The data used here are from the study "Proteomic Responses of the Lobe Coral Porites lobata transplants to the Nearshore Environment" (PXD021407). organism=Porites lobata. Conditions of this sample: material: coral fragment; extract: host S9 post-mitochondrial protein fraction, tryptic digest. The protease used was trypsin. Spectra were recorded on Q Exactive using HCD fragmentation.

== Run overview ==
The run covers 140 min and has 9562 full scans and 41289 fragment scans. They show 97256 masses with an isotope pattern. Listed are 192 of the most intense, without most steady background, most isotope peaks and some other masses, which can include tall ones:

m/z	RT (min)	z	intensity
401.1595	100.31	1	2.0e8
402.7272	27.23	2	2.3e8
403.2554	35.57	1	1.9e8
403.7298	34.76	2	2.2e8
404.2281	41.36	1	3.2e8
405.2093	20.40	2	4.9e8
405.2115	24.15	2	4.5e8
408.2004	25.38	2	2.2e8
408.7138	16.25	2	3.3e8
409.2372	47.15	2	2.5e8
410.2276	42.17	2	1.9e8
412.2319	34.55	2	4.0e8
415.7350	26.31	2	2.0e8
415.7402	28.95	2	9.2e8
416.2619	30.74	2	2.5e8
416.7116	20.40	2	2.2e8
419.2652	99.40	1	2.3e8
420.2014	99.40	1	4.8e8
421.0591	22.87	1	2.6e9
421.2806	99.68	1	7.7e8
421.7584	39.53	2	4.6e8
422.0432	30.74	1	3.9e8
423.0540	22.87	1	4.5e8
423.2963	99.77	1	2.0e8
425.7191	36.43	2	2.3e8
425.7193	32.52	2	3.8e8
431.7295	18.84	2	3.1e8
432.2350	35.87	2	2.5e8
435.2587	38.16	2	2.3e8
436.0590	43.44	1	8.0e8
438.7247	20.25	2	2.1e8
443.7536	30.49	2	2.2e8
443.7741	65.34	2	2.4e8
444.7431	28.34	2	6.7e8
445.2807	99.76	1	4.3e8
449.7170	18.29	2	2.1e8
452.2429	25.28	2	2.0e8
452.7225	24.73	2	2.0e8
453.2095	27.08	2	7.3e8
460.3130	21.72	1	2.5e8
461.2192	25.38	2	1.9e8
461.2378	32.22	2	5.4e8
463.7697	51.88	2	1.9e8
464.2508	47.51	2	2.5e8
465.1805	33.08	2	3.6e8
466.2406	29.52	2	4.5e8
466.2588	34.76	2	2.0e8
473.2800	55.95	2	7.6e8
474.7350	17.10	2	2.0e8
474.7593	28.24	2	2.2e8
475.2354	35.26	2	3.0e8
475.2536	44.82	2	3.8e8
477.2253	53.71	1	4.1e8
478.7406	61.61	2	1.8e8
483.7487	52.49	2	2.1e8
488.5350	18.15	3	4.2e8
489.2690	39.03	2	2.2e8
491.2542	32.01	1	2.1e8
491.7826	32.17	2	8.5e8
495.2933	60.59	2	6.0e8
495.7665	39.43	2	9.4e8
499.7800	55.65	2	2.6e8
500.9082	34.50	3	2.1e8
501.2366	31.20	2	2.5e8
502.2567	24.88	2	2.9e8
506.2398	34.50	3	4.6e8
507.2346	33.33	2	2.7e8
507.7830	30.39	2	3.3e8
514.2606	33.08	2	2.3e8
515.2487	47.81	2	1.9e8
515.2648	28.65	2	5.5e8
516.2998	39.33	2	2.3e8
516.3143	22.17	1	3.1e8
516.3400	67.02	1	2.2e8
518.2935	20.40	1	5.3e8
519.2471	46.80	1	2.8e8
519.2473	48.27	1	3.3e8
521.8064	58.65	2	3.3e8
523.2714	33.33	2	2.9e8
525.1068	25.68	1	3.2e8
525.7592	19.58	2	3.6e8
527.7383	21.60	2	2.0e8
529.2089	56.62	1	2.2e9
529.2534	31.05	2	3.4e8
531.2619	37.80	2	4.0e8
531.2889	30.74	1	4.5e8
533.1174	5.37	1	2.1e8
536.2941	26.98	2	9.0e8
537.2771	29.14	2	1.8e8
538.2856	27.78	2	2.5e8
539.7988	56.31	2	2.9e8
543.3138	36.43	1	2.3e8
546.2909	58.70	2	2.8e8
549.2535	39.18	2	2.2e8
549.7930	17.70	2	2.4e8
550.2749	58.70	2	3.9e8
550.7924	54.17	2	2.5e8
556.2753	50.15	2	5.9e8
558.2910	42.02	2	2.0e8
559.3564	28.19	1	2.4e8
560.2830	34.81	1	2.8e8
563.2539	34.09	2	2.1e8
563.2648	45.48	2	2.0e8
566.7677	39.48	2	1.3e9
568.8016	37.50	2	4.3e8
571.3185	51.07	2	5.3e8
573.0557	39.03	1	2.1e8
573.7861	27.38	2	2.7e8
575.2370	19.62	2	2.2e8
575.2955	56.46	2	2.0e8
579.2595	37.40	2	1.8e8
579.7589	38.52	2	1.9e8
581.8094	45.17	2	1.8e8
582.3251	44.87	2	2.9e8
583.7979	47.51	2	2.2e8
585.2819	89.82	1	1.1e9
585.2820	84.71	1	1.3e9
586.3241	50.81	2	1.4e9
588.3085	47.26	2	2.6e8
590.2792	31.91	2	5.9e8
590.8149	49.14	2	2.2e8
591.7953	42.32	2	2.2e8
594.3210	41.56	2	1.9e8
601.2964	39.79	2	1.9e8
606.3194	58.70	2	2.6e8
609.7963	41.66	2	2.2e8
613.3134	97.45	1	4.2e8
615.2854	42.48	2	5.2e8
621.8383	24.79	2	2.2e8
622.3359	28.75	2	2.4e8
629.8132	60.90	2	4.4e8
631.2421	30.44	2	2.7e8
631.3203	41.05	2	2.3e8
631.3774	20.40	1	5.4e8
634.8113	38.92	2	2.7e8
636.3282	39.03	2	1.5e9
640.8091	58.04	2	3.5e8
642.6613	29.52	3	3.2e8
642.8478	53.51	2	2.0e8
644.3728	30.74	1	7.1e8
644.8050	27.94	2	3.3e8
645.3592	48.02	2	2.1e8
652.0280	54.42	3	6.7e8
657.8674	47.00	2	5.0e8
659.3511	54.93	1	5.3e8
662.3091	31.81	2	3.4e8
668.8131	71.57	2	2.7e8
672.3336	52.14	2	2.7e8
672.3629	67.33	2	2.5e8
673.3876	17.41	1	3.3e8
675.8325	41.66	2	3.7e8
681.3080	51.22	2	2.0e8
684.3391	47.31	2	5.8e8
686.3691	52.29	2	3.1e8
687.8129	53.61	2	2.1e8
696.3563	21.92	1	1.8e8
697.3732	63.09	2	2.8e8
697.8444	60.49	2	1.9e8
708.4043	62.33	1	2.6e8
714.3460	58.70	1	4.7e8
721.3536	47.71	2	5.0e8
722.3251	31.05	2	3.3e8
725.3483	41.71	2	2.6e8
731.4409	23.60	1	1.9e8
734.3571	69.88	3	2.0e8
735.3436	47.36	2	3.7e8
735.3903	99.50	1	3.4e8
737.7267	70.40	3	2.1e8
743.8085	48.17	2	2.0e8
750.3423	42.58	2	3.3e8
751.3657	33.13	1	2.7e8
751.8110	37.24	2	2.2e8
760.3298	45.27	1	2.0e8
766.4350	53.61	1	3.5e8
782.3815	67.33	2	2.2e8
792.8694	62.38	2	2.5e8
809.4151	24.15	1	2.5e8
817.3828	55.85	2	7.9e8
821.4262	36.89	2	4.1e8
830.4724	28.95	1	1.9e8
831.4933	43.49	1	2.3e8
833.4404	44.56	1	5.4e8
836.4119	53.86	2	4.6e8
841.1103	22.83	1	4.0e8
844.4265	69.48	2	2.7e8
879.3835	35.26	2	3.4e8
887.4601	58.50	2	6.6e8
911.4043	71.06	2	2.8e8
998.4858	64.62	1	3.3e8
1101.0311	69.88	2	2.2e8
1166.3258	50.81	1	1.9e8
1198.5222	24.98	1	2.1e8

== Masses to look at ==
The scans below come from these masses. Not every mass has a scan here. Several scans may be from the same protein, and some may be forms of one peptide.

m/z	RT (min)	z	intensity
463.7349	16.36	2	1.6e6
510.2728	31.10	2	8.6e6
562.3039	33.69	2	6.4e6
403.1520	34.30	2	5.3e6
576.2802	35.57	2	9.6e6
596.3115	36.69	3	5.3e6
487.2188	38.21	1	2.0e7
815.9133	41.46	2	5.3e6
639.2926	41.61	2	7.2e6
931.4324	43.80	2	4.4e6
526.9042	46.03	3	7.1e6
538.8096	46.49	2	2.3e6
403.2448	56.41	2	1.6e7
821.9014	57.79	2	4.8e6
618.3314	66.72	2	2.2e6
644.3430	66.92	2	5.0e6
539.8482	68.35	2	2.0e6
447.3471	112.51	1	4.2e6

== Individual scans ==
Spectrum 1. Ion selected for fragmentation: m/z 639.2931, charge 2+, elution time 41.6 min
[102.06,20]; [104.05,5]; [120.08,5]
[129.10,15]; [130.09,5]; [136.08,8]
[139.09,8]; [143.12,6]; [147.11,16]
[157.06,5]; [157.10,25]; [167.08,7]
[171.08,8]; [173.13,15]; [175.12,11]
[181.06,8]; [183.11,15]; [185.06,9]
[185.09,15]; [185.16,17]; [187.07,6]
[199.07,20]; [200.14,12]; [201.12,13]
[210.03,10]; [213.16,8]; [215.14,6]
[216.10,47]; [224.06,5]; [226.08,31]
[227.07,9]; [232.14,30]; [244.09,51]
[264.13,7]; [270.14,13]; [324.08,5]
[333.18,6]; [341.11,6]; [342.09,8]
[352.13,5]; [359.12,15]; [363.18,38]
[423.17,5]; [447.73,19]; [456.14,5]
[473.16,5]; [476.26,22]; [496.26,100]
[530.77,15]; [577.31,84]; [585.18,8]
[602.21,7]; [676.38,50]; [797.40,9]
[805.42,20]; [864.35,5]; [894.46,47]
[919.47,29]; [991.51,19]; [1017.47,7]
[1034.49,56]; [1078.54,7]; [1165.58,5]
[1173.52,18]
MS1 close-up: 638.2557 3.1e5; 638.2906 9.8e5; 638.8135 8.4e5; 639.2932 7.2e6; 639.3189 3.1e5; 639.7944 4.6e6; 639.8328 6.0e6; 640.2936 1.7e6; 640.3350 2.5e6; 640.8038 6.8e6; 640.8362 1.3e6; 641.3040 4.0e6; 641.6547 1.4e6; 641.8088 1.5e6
Top hit: NEDNEVTIMGR (prob. 99%)
From: Sodium/potassium-transporting ATPase subunit beta-1 (PLOB_00016265, A0ABN8MVQ1)
Explained peaks: y1 at 175.12, y2 at 232.14, y3 at 363.18, y4 at 476.26, y5 at 577.31, y6 at 676.38, y7 at 805.42, y8 at 919.47, y9 at 1034.49, b2 at 244.09, b3 at 359.12, b4 at 473.16, b5 at 602.21, y9-NH3 at 1017.47, b2-H2O at 226.08, b2-NH3 at 227.07, b3-H2O at 341.11, b3-NH3 at 342.09, b4-NH3 at 456.14, b5-NH3 at 585.18, a2 at 216.10, int TI at 215.14, imm E at 102.06, imm M at 104.05
Likely also present: LSSPPSYTIGEK, charge 2, m/z 639.83; its peaks: y1 at 147.11, b2 at 201.12, y3 at 333.18, y7 at 797.40, y8 at 894.46, y9 at 991.51, y10 at 1078.54, y11 at 1165.58

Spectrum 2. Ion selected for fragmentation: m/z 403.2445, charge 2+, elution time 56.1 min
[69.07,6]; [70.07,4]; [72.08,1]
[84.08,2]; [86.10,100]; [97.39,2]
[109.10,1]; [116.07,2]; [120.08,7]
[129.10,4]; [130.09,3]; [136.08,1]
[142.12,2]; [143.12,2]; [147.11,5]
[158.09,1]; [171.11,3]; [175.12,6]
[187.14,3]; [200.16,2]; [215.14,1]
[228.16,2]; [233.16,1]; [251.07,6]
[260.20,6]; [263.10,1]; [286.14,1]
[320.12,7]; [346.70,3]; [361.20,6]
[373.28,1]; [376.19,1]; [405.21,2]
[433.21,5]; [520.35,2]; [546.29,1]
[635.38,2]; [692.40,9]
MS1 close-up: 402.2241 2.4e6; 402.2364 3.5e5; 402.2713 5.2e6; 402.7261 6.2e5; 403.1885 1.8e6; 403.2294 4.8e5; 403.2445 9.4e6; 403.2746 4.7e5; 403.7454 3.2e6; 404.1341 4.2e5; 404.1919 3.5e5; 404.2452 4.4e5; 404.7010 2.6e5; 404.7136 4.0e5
Top hit: IGDFILK (prob. 99%)
From: Sorbitol dehydrogenase (PLOB_00000048, A0ABN8MTC6)
Explained peaks: y1 at 147.11, y2 at 260.20, y3 at 373.28, y4 at 520.35, y5 at 635.38, y6 at 692.40, y6^2 at 346.70, b2 at 171.11, b3 at 286.14, b4 at 433.21, b5 at 546.29, y1-H2O at 129.10, y1-NH3 at 130.09, a2 at 143.12, a4 at 405.21, int DF at 263.10, int GDF at 320.12, int DFI at 376.19, imm K-NH3 at 84.08, imm L/I at 86.10, imm F at 120.08

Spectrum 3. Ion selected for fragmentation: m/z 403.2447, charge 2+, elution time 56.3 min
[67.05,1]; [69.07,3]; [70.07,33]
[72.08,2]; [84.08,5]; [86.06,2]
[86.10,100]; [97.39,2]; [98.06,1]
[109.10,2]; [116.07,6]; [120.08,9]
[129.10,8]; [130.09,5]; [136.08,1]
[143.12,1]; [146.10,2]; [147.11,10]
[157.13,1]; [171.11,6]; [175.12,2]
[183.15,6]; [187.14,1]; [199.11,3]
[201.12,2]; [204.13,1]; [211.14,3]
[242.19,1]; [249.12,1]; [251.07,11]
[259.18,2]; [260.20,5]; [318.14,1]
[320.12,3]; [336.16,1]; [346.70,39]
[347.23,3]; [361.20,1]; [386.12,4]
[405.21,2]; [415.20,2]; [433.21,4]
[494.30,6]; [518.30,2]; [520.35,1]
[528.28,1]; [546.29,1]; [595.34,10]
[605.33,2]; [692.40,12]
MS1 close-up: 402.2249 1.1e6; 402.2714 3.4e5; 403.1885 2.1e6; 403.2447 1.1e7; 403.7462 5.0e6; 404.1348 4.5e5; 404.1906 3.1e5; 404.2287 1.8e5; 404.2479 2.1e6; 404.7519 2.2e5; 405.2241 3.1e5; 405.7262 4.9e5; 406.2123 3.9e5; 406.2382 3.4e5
Top hit: LPTFSLK (prob. 60%) or IGDFILK (prob. 30%)
The fragments do not clearly separate these candidates.
From: UspA domain-containing protein (PLOB_00050007, A0ABN8Q3E5), if the peptide is right
Explained peaks, taking the likeliest candidate: y1 at 147.11, y2 at 260.20, y3 at 347.23, y4 at 494.30, y5 at 595.34, y6 at 692.40, y6^2 at 346.70, b2 at 211.14, b5 at 546.29, y1-H2O at 129.10, y1-NH3 at 130.09, y2-H2O at 242.19, b5-H2O at 528.28, a2 at 183.15, a5 at 518.30, int PT-CO at 171.11, int PT at 199.11, int SL at 201.12, int TF at 249.12, int TFS-H2O at 318.14, int TFS at 336.16, int PTFS at 433.21, imm P at 70.07, imm K-NH3 at 84.08, imm L/I at 86.10, imm F at 120.08

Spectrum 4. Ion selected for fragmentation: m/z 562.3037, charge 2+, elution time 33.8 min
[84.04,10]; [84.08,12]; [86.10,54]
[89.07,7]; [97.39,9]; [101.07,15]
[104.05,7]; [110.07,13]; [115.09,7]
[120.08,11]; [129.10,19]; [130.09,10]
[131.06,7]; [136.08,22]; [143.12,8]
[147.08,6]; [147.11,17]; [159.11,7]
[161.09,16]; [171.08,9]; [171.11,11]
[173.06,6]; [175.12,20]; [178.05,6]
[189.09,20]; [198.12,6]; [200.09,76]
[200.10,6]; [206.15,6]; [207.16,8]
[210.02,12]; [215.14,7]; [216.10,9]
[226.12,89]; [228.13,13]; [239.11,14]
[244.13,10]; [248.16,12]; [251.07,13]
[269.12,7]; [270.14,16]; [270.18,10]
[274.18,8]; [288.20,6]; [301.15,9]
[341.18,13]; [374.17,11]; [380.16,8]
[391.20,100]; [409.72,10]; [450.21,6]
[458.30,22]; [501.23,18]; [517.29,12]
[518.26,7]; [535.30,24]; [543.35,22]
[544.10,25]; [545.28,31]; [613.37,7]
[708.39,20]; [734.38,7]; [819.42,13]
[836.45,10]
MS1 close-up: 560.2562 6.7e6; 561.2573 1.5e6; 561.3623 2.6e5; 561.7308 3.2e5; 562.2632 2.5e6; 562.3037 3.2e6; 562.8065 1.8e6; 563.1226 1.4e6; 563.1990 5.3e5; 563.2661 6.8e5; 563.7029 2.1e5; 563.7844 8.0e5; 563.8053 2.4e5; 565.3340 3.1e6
Top hit: TSVQSYPITK (prob. 99%)
From: phenylalanine 4-monooxygenase (PLOB_00046084, A0ABN8PN39)
Explained peaks: y1 at 147.11, y2 at 248.16, y4 at 458.30, y6 at 708.39, y7 at 836.45, b2 at 189.09, y1-H2O at 129.10, y1-NH3 at 130.09, y7-NH3 at 819.42, y7-H2O^2 at 409.72, b2-H2O at 171.08, b3-H2O at 270.14, a2 at 161.09, imm Q-NH3 at 84.04, imm K-NH3 at 84.08, imm L/I at 86.10, imm Q at 101.07, imm Y at 136.08

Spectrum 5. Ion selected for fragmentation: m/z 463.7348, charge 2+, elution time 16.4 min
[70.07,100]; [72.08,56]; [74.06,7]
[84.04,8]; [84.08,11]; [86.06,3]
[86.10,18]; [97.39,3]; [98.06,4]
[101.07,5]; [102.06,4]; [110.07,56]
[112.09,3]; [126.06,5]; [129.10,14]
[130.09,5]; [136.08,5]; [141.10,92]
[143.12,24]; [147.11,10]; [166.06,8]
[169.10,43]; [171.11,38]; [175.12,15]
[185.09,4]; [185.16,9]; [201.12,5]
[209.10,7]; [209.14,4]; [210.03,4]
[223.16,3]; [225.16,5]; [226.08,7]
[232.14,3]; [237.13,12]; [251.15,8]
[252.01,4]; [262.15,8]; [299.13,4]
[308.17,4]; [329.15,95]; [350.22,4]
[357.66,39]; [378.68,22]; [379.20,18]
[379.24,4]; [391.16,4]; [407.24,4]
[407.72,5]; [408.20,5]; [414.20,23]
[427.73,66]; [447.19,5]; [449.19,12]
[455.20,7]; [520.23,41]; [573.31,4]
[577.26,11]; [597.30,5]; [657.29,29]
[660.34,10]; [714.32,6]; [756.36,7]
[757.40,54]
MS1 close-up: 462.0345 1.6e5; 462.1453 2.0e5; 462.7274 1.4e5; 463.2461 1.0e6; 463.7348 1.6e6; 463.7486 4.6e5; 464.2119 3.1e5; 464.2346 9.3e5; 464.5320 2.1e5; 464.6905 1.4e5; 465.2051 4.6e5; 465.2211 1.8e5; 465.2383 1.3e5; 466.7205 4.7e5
Top hit: VAVHAC(cam)NR (prob. 99%)
From: Sorbitol dehydrogenase (PLOB_00000048, A0ABN8MTC6)
Explained peaks: y1 at 175.12, y3 at 449.19, y4 at 520.23, y5 at 657.29, y5^2 at 329.15, y6 at 756.36, y6^2 at 378.68, y7^2 at 414.20, b2 at 171.11, b4 at 407.24, a2 at 143.12, a4 at 379.24, int AVH at 308.17, imm V at 72.08, imm H at 110.07, imm R-NH3 at 112.09

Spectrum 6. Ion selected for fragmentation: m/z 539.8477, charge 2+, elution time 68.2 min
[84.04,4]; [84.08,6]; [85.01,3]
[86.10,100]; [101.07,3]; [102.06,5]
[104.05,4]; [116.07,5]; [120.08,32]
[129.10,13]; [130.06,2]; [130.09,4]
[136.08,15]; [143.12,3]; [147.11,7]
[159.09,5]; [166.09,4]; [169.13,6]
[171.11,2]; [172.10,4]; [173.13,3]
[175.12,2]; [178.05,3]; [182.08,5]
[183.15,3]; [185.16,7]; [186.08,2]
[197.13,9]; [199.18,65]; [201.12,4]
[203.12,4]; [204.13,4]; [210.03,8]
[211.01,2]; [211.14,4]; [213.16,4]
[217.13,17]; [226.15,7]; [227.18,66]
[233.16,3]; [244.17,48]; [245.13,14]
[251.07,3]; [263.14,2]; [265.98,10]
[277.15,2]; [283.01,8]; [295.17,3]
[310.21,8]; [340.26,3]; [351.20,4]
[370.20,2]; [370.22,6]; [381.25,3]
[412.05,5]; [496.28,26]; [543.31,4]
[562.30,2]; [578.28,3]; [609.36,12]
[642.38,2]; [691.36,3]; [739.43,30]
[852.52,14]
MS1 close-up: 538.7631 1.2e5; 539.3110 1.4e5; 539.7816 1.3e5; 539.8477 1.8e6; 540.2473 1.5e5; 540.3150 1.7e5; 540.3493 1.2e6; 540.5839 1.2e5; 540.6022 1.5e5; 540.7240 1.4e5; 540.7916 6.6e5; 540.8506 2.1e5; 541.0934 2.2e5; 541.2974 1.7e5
Top hit: LILPVLADPK (prob. 99%)
From: 26S proteasome non-ATPase regulatory subunit 2 (PLOB_00009344, A0ABN8QQ57)
Explained peaks: y1 at 147.11, y2 at 244.17, y5 at 543.31, y6 at 642.38, y7 at 739.43, y7^2 at 370.22, y8 at 852.52, b2 at 227.18, b3 at 340.26, y1-H2O at 129.10, y1-NH3 at 130.09, y2-H2O at 226.15, a2 at 199.18, int PV-CO at 169.13, int LP-CO at 183.15, int VL-CO at 185.16, int PV at 197.13, int LP at 211.14, int VL at 213.16, int LPV at 310.21, int PVLA at 381.25, int PVLAD at 496.28, imm K-NH3 at 84.08, imm L/I at 86.10

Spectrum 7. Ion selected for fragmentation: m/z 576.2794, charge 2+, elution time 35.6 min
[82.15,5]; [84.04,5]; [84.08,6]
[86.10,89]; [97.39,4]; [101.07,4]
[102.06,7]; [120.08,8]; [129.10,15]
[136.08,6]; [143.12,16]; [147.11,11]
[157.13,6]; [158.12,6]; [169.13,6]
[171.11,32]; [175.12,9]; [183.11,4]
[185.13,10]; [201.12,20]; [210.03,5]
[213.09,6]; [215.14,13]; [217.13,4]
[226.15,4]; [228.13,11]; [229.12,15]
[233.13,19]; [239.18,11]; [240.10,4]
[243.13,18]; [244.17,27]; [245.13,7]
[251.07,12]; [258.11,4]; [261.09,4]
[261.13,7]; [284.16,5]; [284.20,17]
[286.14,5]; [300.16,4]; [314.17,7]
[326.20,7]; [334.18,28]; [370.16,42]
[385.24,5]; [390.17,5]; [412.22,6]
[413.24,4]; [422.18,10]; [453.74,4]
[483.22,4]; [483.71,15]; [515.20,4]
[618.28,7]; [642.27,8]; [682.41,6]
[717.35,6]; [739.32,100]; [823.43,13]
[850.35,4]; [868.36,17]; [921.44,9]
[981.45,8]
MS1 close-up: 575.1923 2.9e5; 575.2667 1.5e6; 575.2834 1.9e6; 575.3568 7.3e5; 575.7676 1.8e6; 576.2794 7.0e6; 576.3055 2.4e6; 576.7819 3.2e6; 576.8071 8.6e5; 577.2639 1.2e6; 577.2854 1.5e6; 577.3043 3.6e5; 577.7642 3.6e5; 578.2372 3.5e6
Top hit: VAIEPGYSC(cam)R (prob. 99%)
From: Sorbitol dehydrogenase (PLOB_00000048, A0ABN8MTC6)
Explained peaks: y1 at 175.12, y3 at 422.18, y5 at 642.27, y6 at 739.32, y6^2 at 370.16, y7 at 868.36, y8 at 981.45, b2 at 171.11, b3 at 284.20, b4 at 413.24, y7-H2O at 850.35, a2 at 143.12, a4 at 385.24, int AI-CO at 157.13, int AI at 185.13, int IE-CO at 215.14, int IE at 243.13, int AIE at 314.17, imm E-H2O at 84.04, imm L/I at 86.10, imm E at 102.06, imm Y at 136.08

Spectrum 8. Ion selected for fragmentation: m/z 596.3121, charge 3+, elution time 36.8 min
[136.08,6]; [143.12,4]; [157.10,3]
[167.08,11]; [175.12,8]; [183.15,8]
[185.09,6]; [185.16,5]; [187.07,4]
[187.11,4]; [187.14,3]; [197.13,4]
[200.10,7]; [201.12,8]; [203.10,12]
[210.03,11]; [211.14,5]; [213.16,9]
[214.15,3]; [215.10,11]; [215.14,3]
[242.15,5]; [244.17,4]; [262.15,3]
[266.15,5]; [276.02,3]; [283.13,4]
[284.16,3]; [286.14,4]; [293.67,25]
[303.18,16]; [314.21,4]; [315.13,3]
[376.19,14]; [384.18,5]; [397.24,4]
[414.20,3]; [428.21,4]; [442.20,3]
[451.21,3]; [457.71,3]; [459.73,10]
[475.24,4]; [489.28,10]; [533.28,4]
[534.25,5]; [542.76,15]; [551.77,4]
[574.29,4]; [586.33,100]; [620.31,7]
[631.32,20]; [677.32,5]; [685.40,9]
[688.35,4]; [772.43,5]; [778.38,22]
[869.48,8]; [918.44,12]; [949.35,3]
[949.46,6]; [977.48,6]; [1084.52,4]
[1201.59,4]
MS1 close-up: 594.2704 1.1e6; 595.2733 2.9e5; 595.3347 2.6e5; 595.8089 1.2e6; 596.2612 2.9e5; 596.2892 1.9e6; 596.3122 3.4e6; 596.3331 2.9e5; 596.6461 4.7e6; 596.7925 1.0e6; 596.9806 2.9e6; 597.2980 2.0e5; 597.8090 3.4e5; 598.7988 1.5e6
Top hit: IGPQHSPSNPSVPLGGSR (prob. 99%)
From: Ras-related protein Rab-2A (PLOB_00011472, A0ABN8QVC0)
Explained peaks: y1 at 175.12, y2 at 262.15, y4 at 376.19, y5 at 489.28, y6 at 586.33, y6^2 at 293.67, y7 at 685.40, y8 at 772.43, y9 at 869.48, b5 at 533.28, b6 at 620.31, b9 at 918.44, b9^2 at 459.73, b11^2 at 551.77, b12 at 1201.59, b9-NH3^2 at 451.21, b11-H2O at 1084.52, b11-H2O^2 at 542.76, a2 at 143.12, int SP-CO at 157.10, int SP-H2O at 167.08, int PL-CO at 183.15, int SP at 185.09, int SV at 187.11, int VP at 197.13, int PL at 211.14, int PSV-H2O at 266.15, int PSV at 284.16, int SVPL at 397.24
Likely also present: VDAQFGGVDQR, charge 2, m/z 596.29; its peaks: b2 at 215.10, b3 at 286.14, y2 at 303.18, b4 at 414.20, y5 at 574.29, y6 at 631.32, y7 at 778.38, y9 at 977.48

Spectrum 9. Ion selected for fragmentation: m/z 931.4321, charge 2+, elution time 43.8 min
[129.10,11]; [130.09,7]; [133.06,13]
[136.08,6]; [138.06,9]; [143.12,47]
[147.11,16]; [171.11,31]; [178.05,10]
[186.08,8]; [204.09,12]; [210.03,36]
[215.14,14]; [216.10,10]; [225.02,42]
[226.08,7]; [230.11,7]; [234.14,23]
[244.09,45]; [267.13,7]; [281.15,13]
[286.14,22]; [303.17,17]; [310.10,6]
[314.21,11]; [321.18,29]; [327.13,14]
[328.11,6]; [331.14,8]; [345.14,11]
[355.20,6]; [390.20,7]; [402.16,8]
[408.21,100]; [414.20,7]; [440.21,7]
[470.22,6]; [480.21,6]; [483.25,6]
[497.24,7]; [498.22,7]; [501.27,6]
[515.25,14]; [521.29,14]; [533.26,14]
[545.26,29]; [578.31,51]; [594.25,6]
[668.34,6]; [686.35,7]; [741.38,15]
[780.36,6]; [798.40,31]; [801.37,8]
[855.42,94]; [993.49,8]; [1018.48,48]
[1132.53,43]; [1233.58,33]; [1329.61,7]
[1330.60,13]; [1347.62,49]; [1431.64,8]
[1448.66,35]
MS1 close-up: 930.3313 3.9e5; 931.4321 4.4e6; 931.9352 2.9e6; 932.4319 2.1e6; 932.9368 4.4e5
Top hit: GIDQTNTNYGGYGISSSK (prob. 99%)
From: Serine protease K12H4.7 (PLOB_00012530, A0ABN8NEW1)
Explained peaks: y1 at 147.11, y2 at 234.14, y3 at 321.18, y4 at 408.21, y5 at 521.29, y6 at 578.31, y7 at 741.38, y8 at 798.40, y9 at 855.42, y10 at 1018.48, y11 at 1132.53, y12 at 1233.58, y13 at 1347.62, y14 at 1448.66, b2 at 171.11, b3 at 286.14, b4 at 414.20, b5 at 515.25, y1-H2O at 129.10, y1-NH3 at 130.09, y3-H2O at 303.17, y4-H2O at 390.20, y13-H2O at 1329.61, y13-NH3 at 1330.60, y14-NH3 at 1431.64, b5-H2O at 497.24, b5-NH3 at 498.22, a2 at 143.12, int TN at 216.10, int QT at 230.11, int DQ at 244.09, int DQT-H2O at 327.13, int DQT at 345.14, imm Y at 136.08

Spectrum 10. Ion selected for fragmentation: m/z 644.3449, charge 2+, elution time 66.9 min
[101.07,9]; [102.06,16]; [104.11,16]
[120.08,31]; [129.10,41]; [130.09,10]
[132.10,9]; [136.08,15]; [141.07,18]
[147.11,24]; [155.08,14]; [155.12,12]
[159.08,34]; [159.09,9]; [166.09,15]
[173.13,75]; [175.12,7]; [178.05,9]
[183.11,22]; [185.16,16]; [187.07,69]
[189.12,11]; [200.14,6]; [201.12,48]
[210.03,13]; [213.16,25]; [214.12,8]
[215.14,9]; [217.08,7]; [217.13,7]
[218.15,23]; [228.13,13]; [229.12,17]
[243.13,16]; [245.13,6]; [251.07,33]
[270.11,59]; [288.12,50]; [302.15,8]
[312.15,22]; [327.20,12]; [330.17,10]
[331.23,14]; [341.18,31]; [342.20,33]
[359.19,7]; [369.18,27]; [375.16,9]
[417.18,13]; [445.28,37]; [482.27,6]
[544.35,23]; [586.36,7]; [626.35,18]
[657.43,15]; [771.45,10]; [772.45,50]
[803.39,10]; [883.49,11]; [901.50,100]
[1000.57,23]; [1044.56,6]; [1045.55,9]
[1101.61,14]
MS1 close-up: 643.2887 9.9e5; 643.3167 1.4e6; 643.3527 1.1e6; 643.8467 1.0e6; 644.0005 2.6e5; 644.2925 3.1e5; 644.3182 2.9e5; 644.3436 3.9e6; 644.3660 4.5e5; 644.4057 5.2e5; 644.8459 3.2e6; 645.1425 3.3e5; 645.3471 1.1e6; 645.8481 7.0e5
Top hit: GETVEDLVNLAK (prob. 99%)
From: 26S proteasome non-ATPase regulatory subunit 2 (PLOB_00009344, A0ABN8QQ57)
Explained peaks: y1 at 147.11, y2 at 218.15, y3 at 331.23, y4 at 445.28, y5 at 544.35, y6 at 657.43, y7 at 772.45, y8 at 901.50, y9 at 1000.57, y10 at 1101.61, b2 at 187.07, b3 at 288.12, y1-H2O at 129.10, y1-NH3 at 130.09, y2-H2O at 200.14, y2-NH3 at 201.12, y8-H2O at 883.49, b3-H2O at 270.11, b4-H2O at 369.18, a2 at 159.08, int LV-CO at 185.16, int LV at 213.16, int VN at 214.12, int NL at 228.13, int VE at 229.12, int ETV-H2O at 312.15, int LVN at 327.20, int ETV at 330.17, imm E at 102.06

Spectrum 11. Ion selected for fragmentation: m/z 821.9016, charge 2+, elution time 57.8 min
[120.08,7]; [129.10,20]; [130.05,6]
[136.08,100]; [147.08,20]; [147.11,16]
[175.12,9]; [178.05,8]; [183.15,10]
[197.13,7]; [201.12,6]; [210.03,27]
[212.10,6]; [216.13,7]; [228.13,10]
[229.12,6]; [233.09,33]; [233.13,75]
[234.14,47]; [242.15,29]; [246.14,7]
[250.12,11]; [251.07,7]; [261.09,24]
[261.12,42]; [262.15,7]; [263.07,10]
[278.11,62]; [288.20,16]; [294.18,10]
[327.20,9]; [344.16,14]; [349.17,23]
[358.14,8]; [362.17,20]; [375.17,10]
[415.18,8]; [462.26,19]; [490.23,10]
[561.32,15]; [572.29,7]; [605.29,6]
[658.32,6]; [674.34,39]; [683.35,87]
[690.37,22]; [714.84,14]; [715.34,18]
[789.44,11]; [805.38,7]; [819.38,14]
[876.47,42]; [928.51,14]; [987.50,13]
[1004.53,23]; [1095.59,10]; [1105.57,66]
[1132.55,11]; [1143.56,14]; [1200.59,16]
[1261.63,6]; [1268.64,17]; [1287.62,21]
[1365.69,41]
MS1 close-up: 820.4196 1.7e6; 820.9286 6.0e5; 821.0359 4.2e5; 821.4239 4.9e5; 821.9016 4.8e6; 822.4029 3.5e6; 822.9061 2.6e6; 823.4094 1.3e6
Top hit: YNPYTQSVEVLDSK (prob. 99%)
From: phenylalanine 4-monooxygenase (PLOB_00046084, A0ABN8PN39)
Explained peaks: y1 at 147.11, y2 at 234.14, y3 at 349.17, y4 at 462.26, y5 at 561.32, y6 at 690.37, y7 at 789.44, y8 at 876.47, y9 at 1004.53, y10 at 1105.57, y11 at 1268.64, y12 at 1365.69, y12^2 at 683.35, b2 at 278.11, b3 at 375.17, y1-H2O at 129.10, y2-H2O at 216.13, y9-NH3 at 987.50, y12-H2O^2 at 674.34, b2-NH3 at 261.09, b3-NH3 at 358.14, a2 at 250.12, int VE-CO at 201.12, int NP at 212.10, int VE at 229.12, int PY-CO at 233.13, int PY at 261.12, int PYT-H2O at 344.16, int PYT at 362.17, int PYTQ at 490.23, imm Y at 136.08

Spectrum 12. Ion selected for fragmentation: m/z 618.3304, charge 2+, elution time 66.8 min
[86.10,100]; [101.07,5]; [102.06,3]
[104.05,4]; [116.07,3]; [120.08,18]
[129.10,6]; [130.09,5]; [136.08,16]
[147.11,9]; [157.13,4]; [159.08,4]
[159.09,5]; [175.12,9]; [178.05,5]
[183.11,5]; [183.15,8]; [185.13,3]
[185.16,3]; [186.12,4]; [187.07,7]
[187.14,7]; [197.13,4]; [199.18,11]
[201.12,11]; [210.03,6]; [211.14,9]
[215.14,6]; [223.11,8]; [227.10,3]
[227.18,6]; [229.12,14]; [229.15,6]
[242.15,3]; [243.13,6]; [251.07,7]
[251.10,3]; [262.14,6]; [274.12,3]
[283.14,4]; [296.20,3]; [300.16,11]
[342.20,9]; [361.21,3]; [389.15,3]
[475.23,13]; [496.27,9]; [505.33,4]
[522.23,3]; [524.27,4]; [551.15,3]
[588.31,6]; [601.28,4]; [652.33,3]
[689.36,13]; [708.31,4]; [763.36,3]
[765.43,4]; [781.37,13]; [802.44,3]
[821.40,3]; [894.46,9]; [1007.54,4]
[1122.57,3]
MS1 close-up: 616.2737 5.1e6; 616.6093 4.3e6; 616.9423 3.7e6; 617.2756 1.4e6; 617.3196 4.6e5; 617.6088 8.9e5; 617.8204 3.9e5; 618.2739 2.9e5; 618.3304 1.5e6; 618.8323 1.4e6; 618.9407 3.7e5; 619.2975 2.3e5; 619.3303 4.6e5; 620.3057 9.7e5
Top hit: LDLLEQYVDK (prob. 99%)
From: 26S proteasome non-ATPase regulatory subunit 2 (PLOB_00009344, A0ABN8QQ57)
Explained peaks: y1 at 147.11, y2 at 262.14, y3 at 361.21, y4 at 524.27, y5 at 652.33, y6 at 781.37, y7 at 894.46, y8 at 1007.54, y9 at 1122.57, b2 at 229.12, b3 at 342.20, y1-H2O at 129.10, y1-NH3 at 130.09, y6-H2O at 763.36, a2 at 201.12, int LL-CO at 199.18, int LE-CO at 215.14, int LL at 227.18, int LE at 243.13, imm L/I at 86.10, imm Q at 101.07, imm E at 102.06, imm Y at 136.08

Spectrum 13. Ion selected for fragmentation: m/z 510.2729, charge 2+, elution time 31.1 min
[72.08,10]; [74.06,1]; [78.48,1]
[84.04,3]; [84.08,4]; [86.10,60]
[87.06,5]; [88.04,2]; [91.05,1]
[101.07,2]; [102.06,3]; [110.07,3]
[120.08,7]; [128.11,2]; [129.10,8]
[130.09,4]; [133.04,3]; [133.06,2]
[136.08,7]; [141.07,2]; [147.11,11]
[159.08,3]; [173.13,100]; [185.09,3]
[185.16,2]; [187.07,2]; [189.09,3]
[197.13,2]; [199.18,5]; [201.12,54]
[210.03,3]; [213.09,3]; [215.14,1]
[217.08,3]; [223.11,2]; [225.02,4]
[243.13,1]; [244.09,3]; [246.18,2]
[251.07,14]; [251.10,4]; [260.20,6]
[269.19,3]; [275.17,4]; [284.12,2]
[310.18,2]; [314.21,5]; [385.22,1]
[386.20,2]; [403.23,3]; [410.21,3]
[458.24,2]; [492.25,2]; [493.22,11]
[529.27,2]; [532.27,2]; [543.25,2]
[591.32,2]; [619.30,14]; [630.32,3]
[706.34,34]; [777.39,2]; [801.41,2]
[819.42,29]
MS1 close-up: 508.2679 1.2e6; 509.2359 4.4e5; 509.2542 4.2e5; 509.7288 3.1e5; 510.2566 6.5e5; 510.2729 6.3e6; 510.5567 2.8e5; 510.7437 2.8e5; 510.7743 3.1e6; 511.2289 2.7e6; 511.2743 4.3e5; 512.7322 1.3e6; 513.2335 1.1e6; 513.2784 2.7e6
Top hit: SLLSSEQGAK (prob. 99%)
From: Serine protease K12H4.7 (PLOB_00012530, A0ABN8NEW1)
Explained peaks: y1 at 147.11, y3 at 275.17, y4 at 403.23, y5 at 532.27, y6 at 619.30, y7 at 706.34, y8 at 819.42, y8^2 at 410.21, b2 at 201.12, b3 at 314.21, y1-H2O at 129.10, y1-NH3 at 130.09, y4-H2O at 385.22, y4-NH3 at 386.20, y8-H2O at 801.41, a2 at 173.13, int SE-CO at 189.09, int SE at 217.08, imm E-H2O at 84.04, imm K-NH3 at 84.08, imm L/I at 86.10, imm Q at 101.07, imm E at 102.06

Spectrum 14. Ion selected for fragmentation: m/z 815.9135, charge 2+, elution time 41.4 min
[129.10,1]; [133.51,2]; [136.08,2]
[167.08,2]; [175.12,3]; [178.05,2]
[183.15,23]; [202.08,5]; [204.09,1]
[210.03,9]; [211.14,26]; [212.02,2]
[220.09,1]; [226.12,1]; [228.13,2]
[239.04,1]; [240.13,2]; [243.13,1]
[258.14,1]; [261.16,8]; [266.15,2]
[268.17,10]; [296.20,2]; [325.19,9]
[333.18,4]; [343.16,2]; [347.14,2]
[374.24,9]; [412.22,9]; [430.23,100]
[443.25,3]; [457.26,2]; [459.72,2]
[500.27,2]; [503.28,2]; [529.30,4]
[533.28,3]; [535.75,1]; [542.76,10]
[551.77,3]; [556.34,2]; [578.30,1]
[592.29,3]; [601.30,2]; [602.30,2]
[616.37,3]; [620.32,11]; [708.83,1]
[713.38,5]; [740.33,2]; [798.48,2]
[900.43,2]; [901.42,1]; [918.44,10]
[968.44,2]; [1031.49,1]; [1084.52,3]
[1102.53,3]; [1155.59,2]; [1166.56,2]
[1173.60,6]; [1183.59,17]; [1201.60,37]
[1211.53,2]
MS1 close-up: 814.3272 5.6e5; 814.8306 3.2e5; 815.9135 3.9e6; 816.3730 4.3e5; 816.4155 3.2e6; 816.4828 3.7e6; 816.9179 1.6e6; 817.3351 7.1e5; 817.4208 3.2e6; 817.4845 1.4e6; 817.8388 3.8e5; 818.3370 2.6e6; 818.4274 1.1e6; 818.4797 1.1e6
Relative to scan 8, the neutral mass is about 156.10 Da lighter. The peaks in common include that scan's b5, b6, b9, b9^2, b11^2 and b12. Shifted by that mass: scan 8's y4 to 220.09 (y3 here), y5 to 333.18 (y4 here), y6 to 430.23 (y5 here), y7 to 529.30 (y6 here), y9 to 713.38 (y8 here).
Top hit: IGPQHSPSNPSVPLGGS (prob. 98%)
From: Ras-related protein Rab-2A (PLOB_00011472, A0ABN8QVC0)
Explained peaks: y3 at 220.09, y4 at 333.18, y5 at 430.23, y6 at 529.30, y8 at 713.38, b3 at 268.17, b5 at 533.28, b6 at 620.32, b9 at 918.44, b9^2 at 459.72, b11 at 1102.53, b11^2 at 551.77, b12 at 1201.60, b12^2 at 601.30, y3-H2O at 202.08, y5-H2O at 412.22, b6-H2O at 602.30, b9-H2O at 900.43, b9-NH3 at 901.42, b11-H2O at 1084.52, b11-H2O^2 at 542.76, b12-H2O at 1183.59, b12-H2O^2 at 592.29, a12 at 1173.60, int PL-CO at 183.15, int PL at 211.14, int PQ at 226.12, int LGG at 228.13, int PLGG at 325.19

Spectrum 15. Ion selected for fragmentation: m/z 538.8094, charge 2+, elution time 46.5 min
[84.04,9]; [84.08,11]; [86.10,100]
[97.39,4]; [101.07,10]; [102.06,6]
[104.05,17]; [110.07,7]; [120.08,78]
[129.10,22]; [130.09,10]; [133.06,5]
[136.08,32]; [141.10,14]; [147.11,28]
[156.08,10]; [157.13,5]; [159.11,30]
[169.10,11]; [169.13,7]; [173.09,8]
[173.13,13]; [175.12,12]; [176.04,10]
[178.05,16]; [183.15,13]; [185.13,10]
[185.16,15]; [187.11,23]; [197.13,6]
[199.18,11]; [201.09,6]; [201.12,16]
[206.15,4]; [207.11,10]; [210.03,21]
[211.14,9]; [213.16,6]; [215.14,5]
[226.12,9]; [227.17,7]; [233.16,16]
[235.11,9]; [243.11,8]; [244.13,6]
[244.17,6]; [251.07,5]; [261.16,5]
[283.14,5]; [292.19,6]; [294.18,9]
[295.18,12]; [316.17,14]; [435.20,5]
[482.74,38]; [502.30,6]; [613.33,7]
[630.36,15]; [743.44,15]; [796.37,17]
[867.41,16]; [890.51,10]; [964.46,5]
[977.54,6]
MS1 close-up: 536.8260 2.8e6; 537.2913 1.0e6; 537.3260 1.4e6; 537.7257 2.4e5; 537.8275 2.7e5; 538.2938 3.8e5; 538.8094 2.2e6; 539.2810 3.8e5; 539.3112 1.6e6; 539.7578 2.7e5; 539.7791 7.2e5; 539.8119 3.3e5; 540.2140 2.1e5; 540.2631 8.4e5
Top hit: VSFLQQQVK (prob. 99%)
From: Tropomyosin (PLOB_00027927, A0ABN8NVY7)
Explained peaks: y1 at 147.11, y4 at 502.30, y5 at 630.36, y6 at 743.44, y7 at 890.51, y8 at 977.54, b2 at 187.11, y1-H2O at 129.10, y1-NH3 at 130.09, y5-NH3 at 613.33, b2-H2O at 169.10, b3-H2O at 316.17, a2 at 159.11, imm Q-NH3 at 84.04, imm K-NH3 at 84.08, imm L/I at 86.10, imm Q at 101.07, imm F at 120.08

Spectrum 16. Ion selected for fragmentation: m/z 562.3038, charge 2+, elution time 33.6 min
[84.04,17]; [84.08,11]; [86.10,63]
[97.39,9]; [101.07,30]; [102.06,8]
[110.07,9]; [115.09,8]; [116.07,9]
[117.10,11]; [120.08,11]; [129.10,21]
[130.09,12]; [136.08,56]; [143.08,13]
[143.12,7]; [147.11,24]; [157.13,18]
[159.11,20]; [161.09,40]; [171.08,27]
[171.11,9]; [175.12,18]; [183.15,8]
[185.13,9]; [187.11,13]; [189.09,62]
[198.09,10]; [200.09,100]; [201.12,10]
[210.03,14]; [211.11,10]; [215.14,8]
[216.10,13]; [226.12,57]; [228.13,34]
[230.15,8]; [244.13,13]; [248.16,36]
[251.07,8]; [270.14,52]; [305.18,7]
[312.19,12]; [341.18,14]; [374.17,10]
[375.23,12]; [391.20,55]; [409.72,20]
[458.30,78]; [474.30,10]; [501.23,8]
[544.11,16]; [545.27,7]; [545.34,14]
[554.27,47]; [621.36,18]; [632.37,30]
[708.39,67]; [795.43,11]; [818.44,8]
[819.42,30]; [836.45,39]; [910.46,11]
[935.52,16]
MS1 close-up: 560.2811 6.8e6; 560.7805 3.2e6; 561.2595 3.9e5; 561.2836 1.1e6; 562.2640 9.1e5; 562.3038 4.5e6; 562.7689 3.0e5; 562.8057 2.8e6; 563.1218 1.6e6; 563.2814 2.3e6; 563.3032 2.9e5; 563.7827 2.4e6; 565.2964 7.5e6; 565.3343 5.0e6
The same precursor as scan 4 and at about the same time. Recurring here: scan 4's b2, y1, y2, y4, y6 and y7.
Top hit: TSVQSYPITK (prob. 99%)
From: phenylalanine 4-monooxygenase (PLOB_00046084, A0ABN8PN39)
Explained peaks: y1 at 147.11, y2 at 248.16, y4 at 458.30, y5 at 621.36, y6 at 708.39, y7 at 836.45, y8 at 935.52, b2 at 189.09, y1-H2O at 129.10, y1-NH3 at 130.09, y2-H2O at 230.15, y7-H2O at 818.44, y7-NH3 at 819.42, y7-H2O^2 at 409.72, b2-H2O at 171.08, b3-H2O at 270.14, a2 at 161.09, int SV-CO at 159.11, int SV at 187.11, int QS-H2O at 198.09, int IT at 215.14, int QS at 216.10, int VQ at 228.13, int PIT at 312.19, imm Q-NH3 at 84.04, imm K-NH3 at 84.08, imm L/I at 86.10, imm Q at 101.07, imm Y at 136.08

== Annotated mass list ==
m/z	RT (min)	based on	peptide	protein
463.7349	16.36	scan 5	VAVHAC(cam)NR	Sorbitol dehydrogenase (A0ABN8MTC6)
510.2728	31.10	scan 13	SLLSSEQGAK	Serine protease K12H4.7 (A0ABN8NEW1)
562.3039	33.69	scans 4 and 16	TSVQSYPITK	phenylalanine 4-monooxygenase (A0ABN8PN39)
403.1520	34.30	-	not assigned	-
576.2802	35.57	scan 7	VAIEPGYSC(cam)R	Sorbitol dehydrogenase (A0ABN8MTC6)
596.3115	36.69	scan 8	IGPQHSPSNPSVPLGGSR	Ras-related protein Rab-2A (A0ABN8QVC0)
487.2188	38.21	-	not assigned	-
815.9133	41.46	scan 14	IGPQHSPSNPSVPLGGS	Ras-related protein Rab-2A (A0ABN8QVC0)
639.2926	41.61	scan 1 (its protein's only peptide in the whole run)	NEDNEVTIMGR	Sodium/potassium-transporting ATPase subunit beta-1 (A0ABN8MVQ1) (rests on one peptide)
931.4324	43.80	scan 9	GIDQTNTNYGGYGISSSK	Serine protease K12H4.7 (A0ABN8NEW1)
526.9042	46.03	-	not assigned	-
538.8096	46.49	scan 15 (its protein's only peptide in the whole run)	VSFLQQQVK	Tropomyosin (A0ABN8NVY7) (rests on one peptide)
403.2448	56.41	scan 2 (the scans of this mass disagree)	IGDFILK	Sorbitol dehydrogenase (A0ABN8MTC6)
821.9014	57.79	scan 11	YNPYTQSVEVLDSK	phenylalanine 4-monooxygenase (A0ABN8PN39)
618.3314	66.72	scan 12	LDLLEQYVDK	26S proteasome non-ATPase regulatory subunit 2 (A0ABN8QQ57)
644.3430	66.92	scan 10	GETVEDLVNLAK	26S proteasome non-ATPase regulatory subunit 2 (A0ABN8QQ57)
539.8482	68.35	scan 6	LILPVLADPK	26S proteasome non-ATPase regulatory subunit 2 (A0ABN8QQ57)
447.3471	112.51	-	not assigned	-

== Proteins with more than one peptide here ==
- Scans 2, 5 and 7: 3 peptides of Sorbitol dehydrogenase (PLOB_00000048, A0ABN8MTC6). These scans cover residues 53-59, 88-97 and 156-163 of its 355 residues.
- Scans 4, 11 and 16: 2 peptides of phenylalanine 4-monooxygenase (PLOB_00046084, A0ABN8PN39). These scans cover residues 367-376 and 409-422 of its 447 residues.
- Scans 6, 10 and 12: 3 peptides of 26S proteasome non-ATPase regulatory subunit 2 (PLOB_00009344, A0ABN8QQ57). These scans cover residues 166-177, 202-211 and 491-500 of its 904 residues.
- Scans 8 and 14: 2 peptides of Ras-related protein Rab-2A (PLOB_00011472, A0ABN8QVC0). These scans cover residues 187-204 of its 212 residues.
- Scans 9 and 13: 2 peptides of Serine protease K12H4.7 (PLOB_00012530, A0ABN8NEW1). These scans cover residues 242-251 and 417-434 of its 465 residues.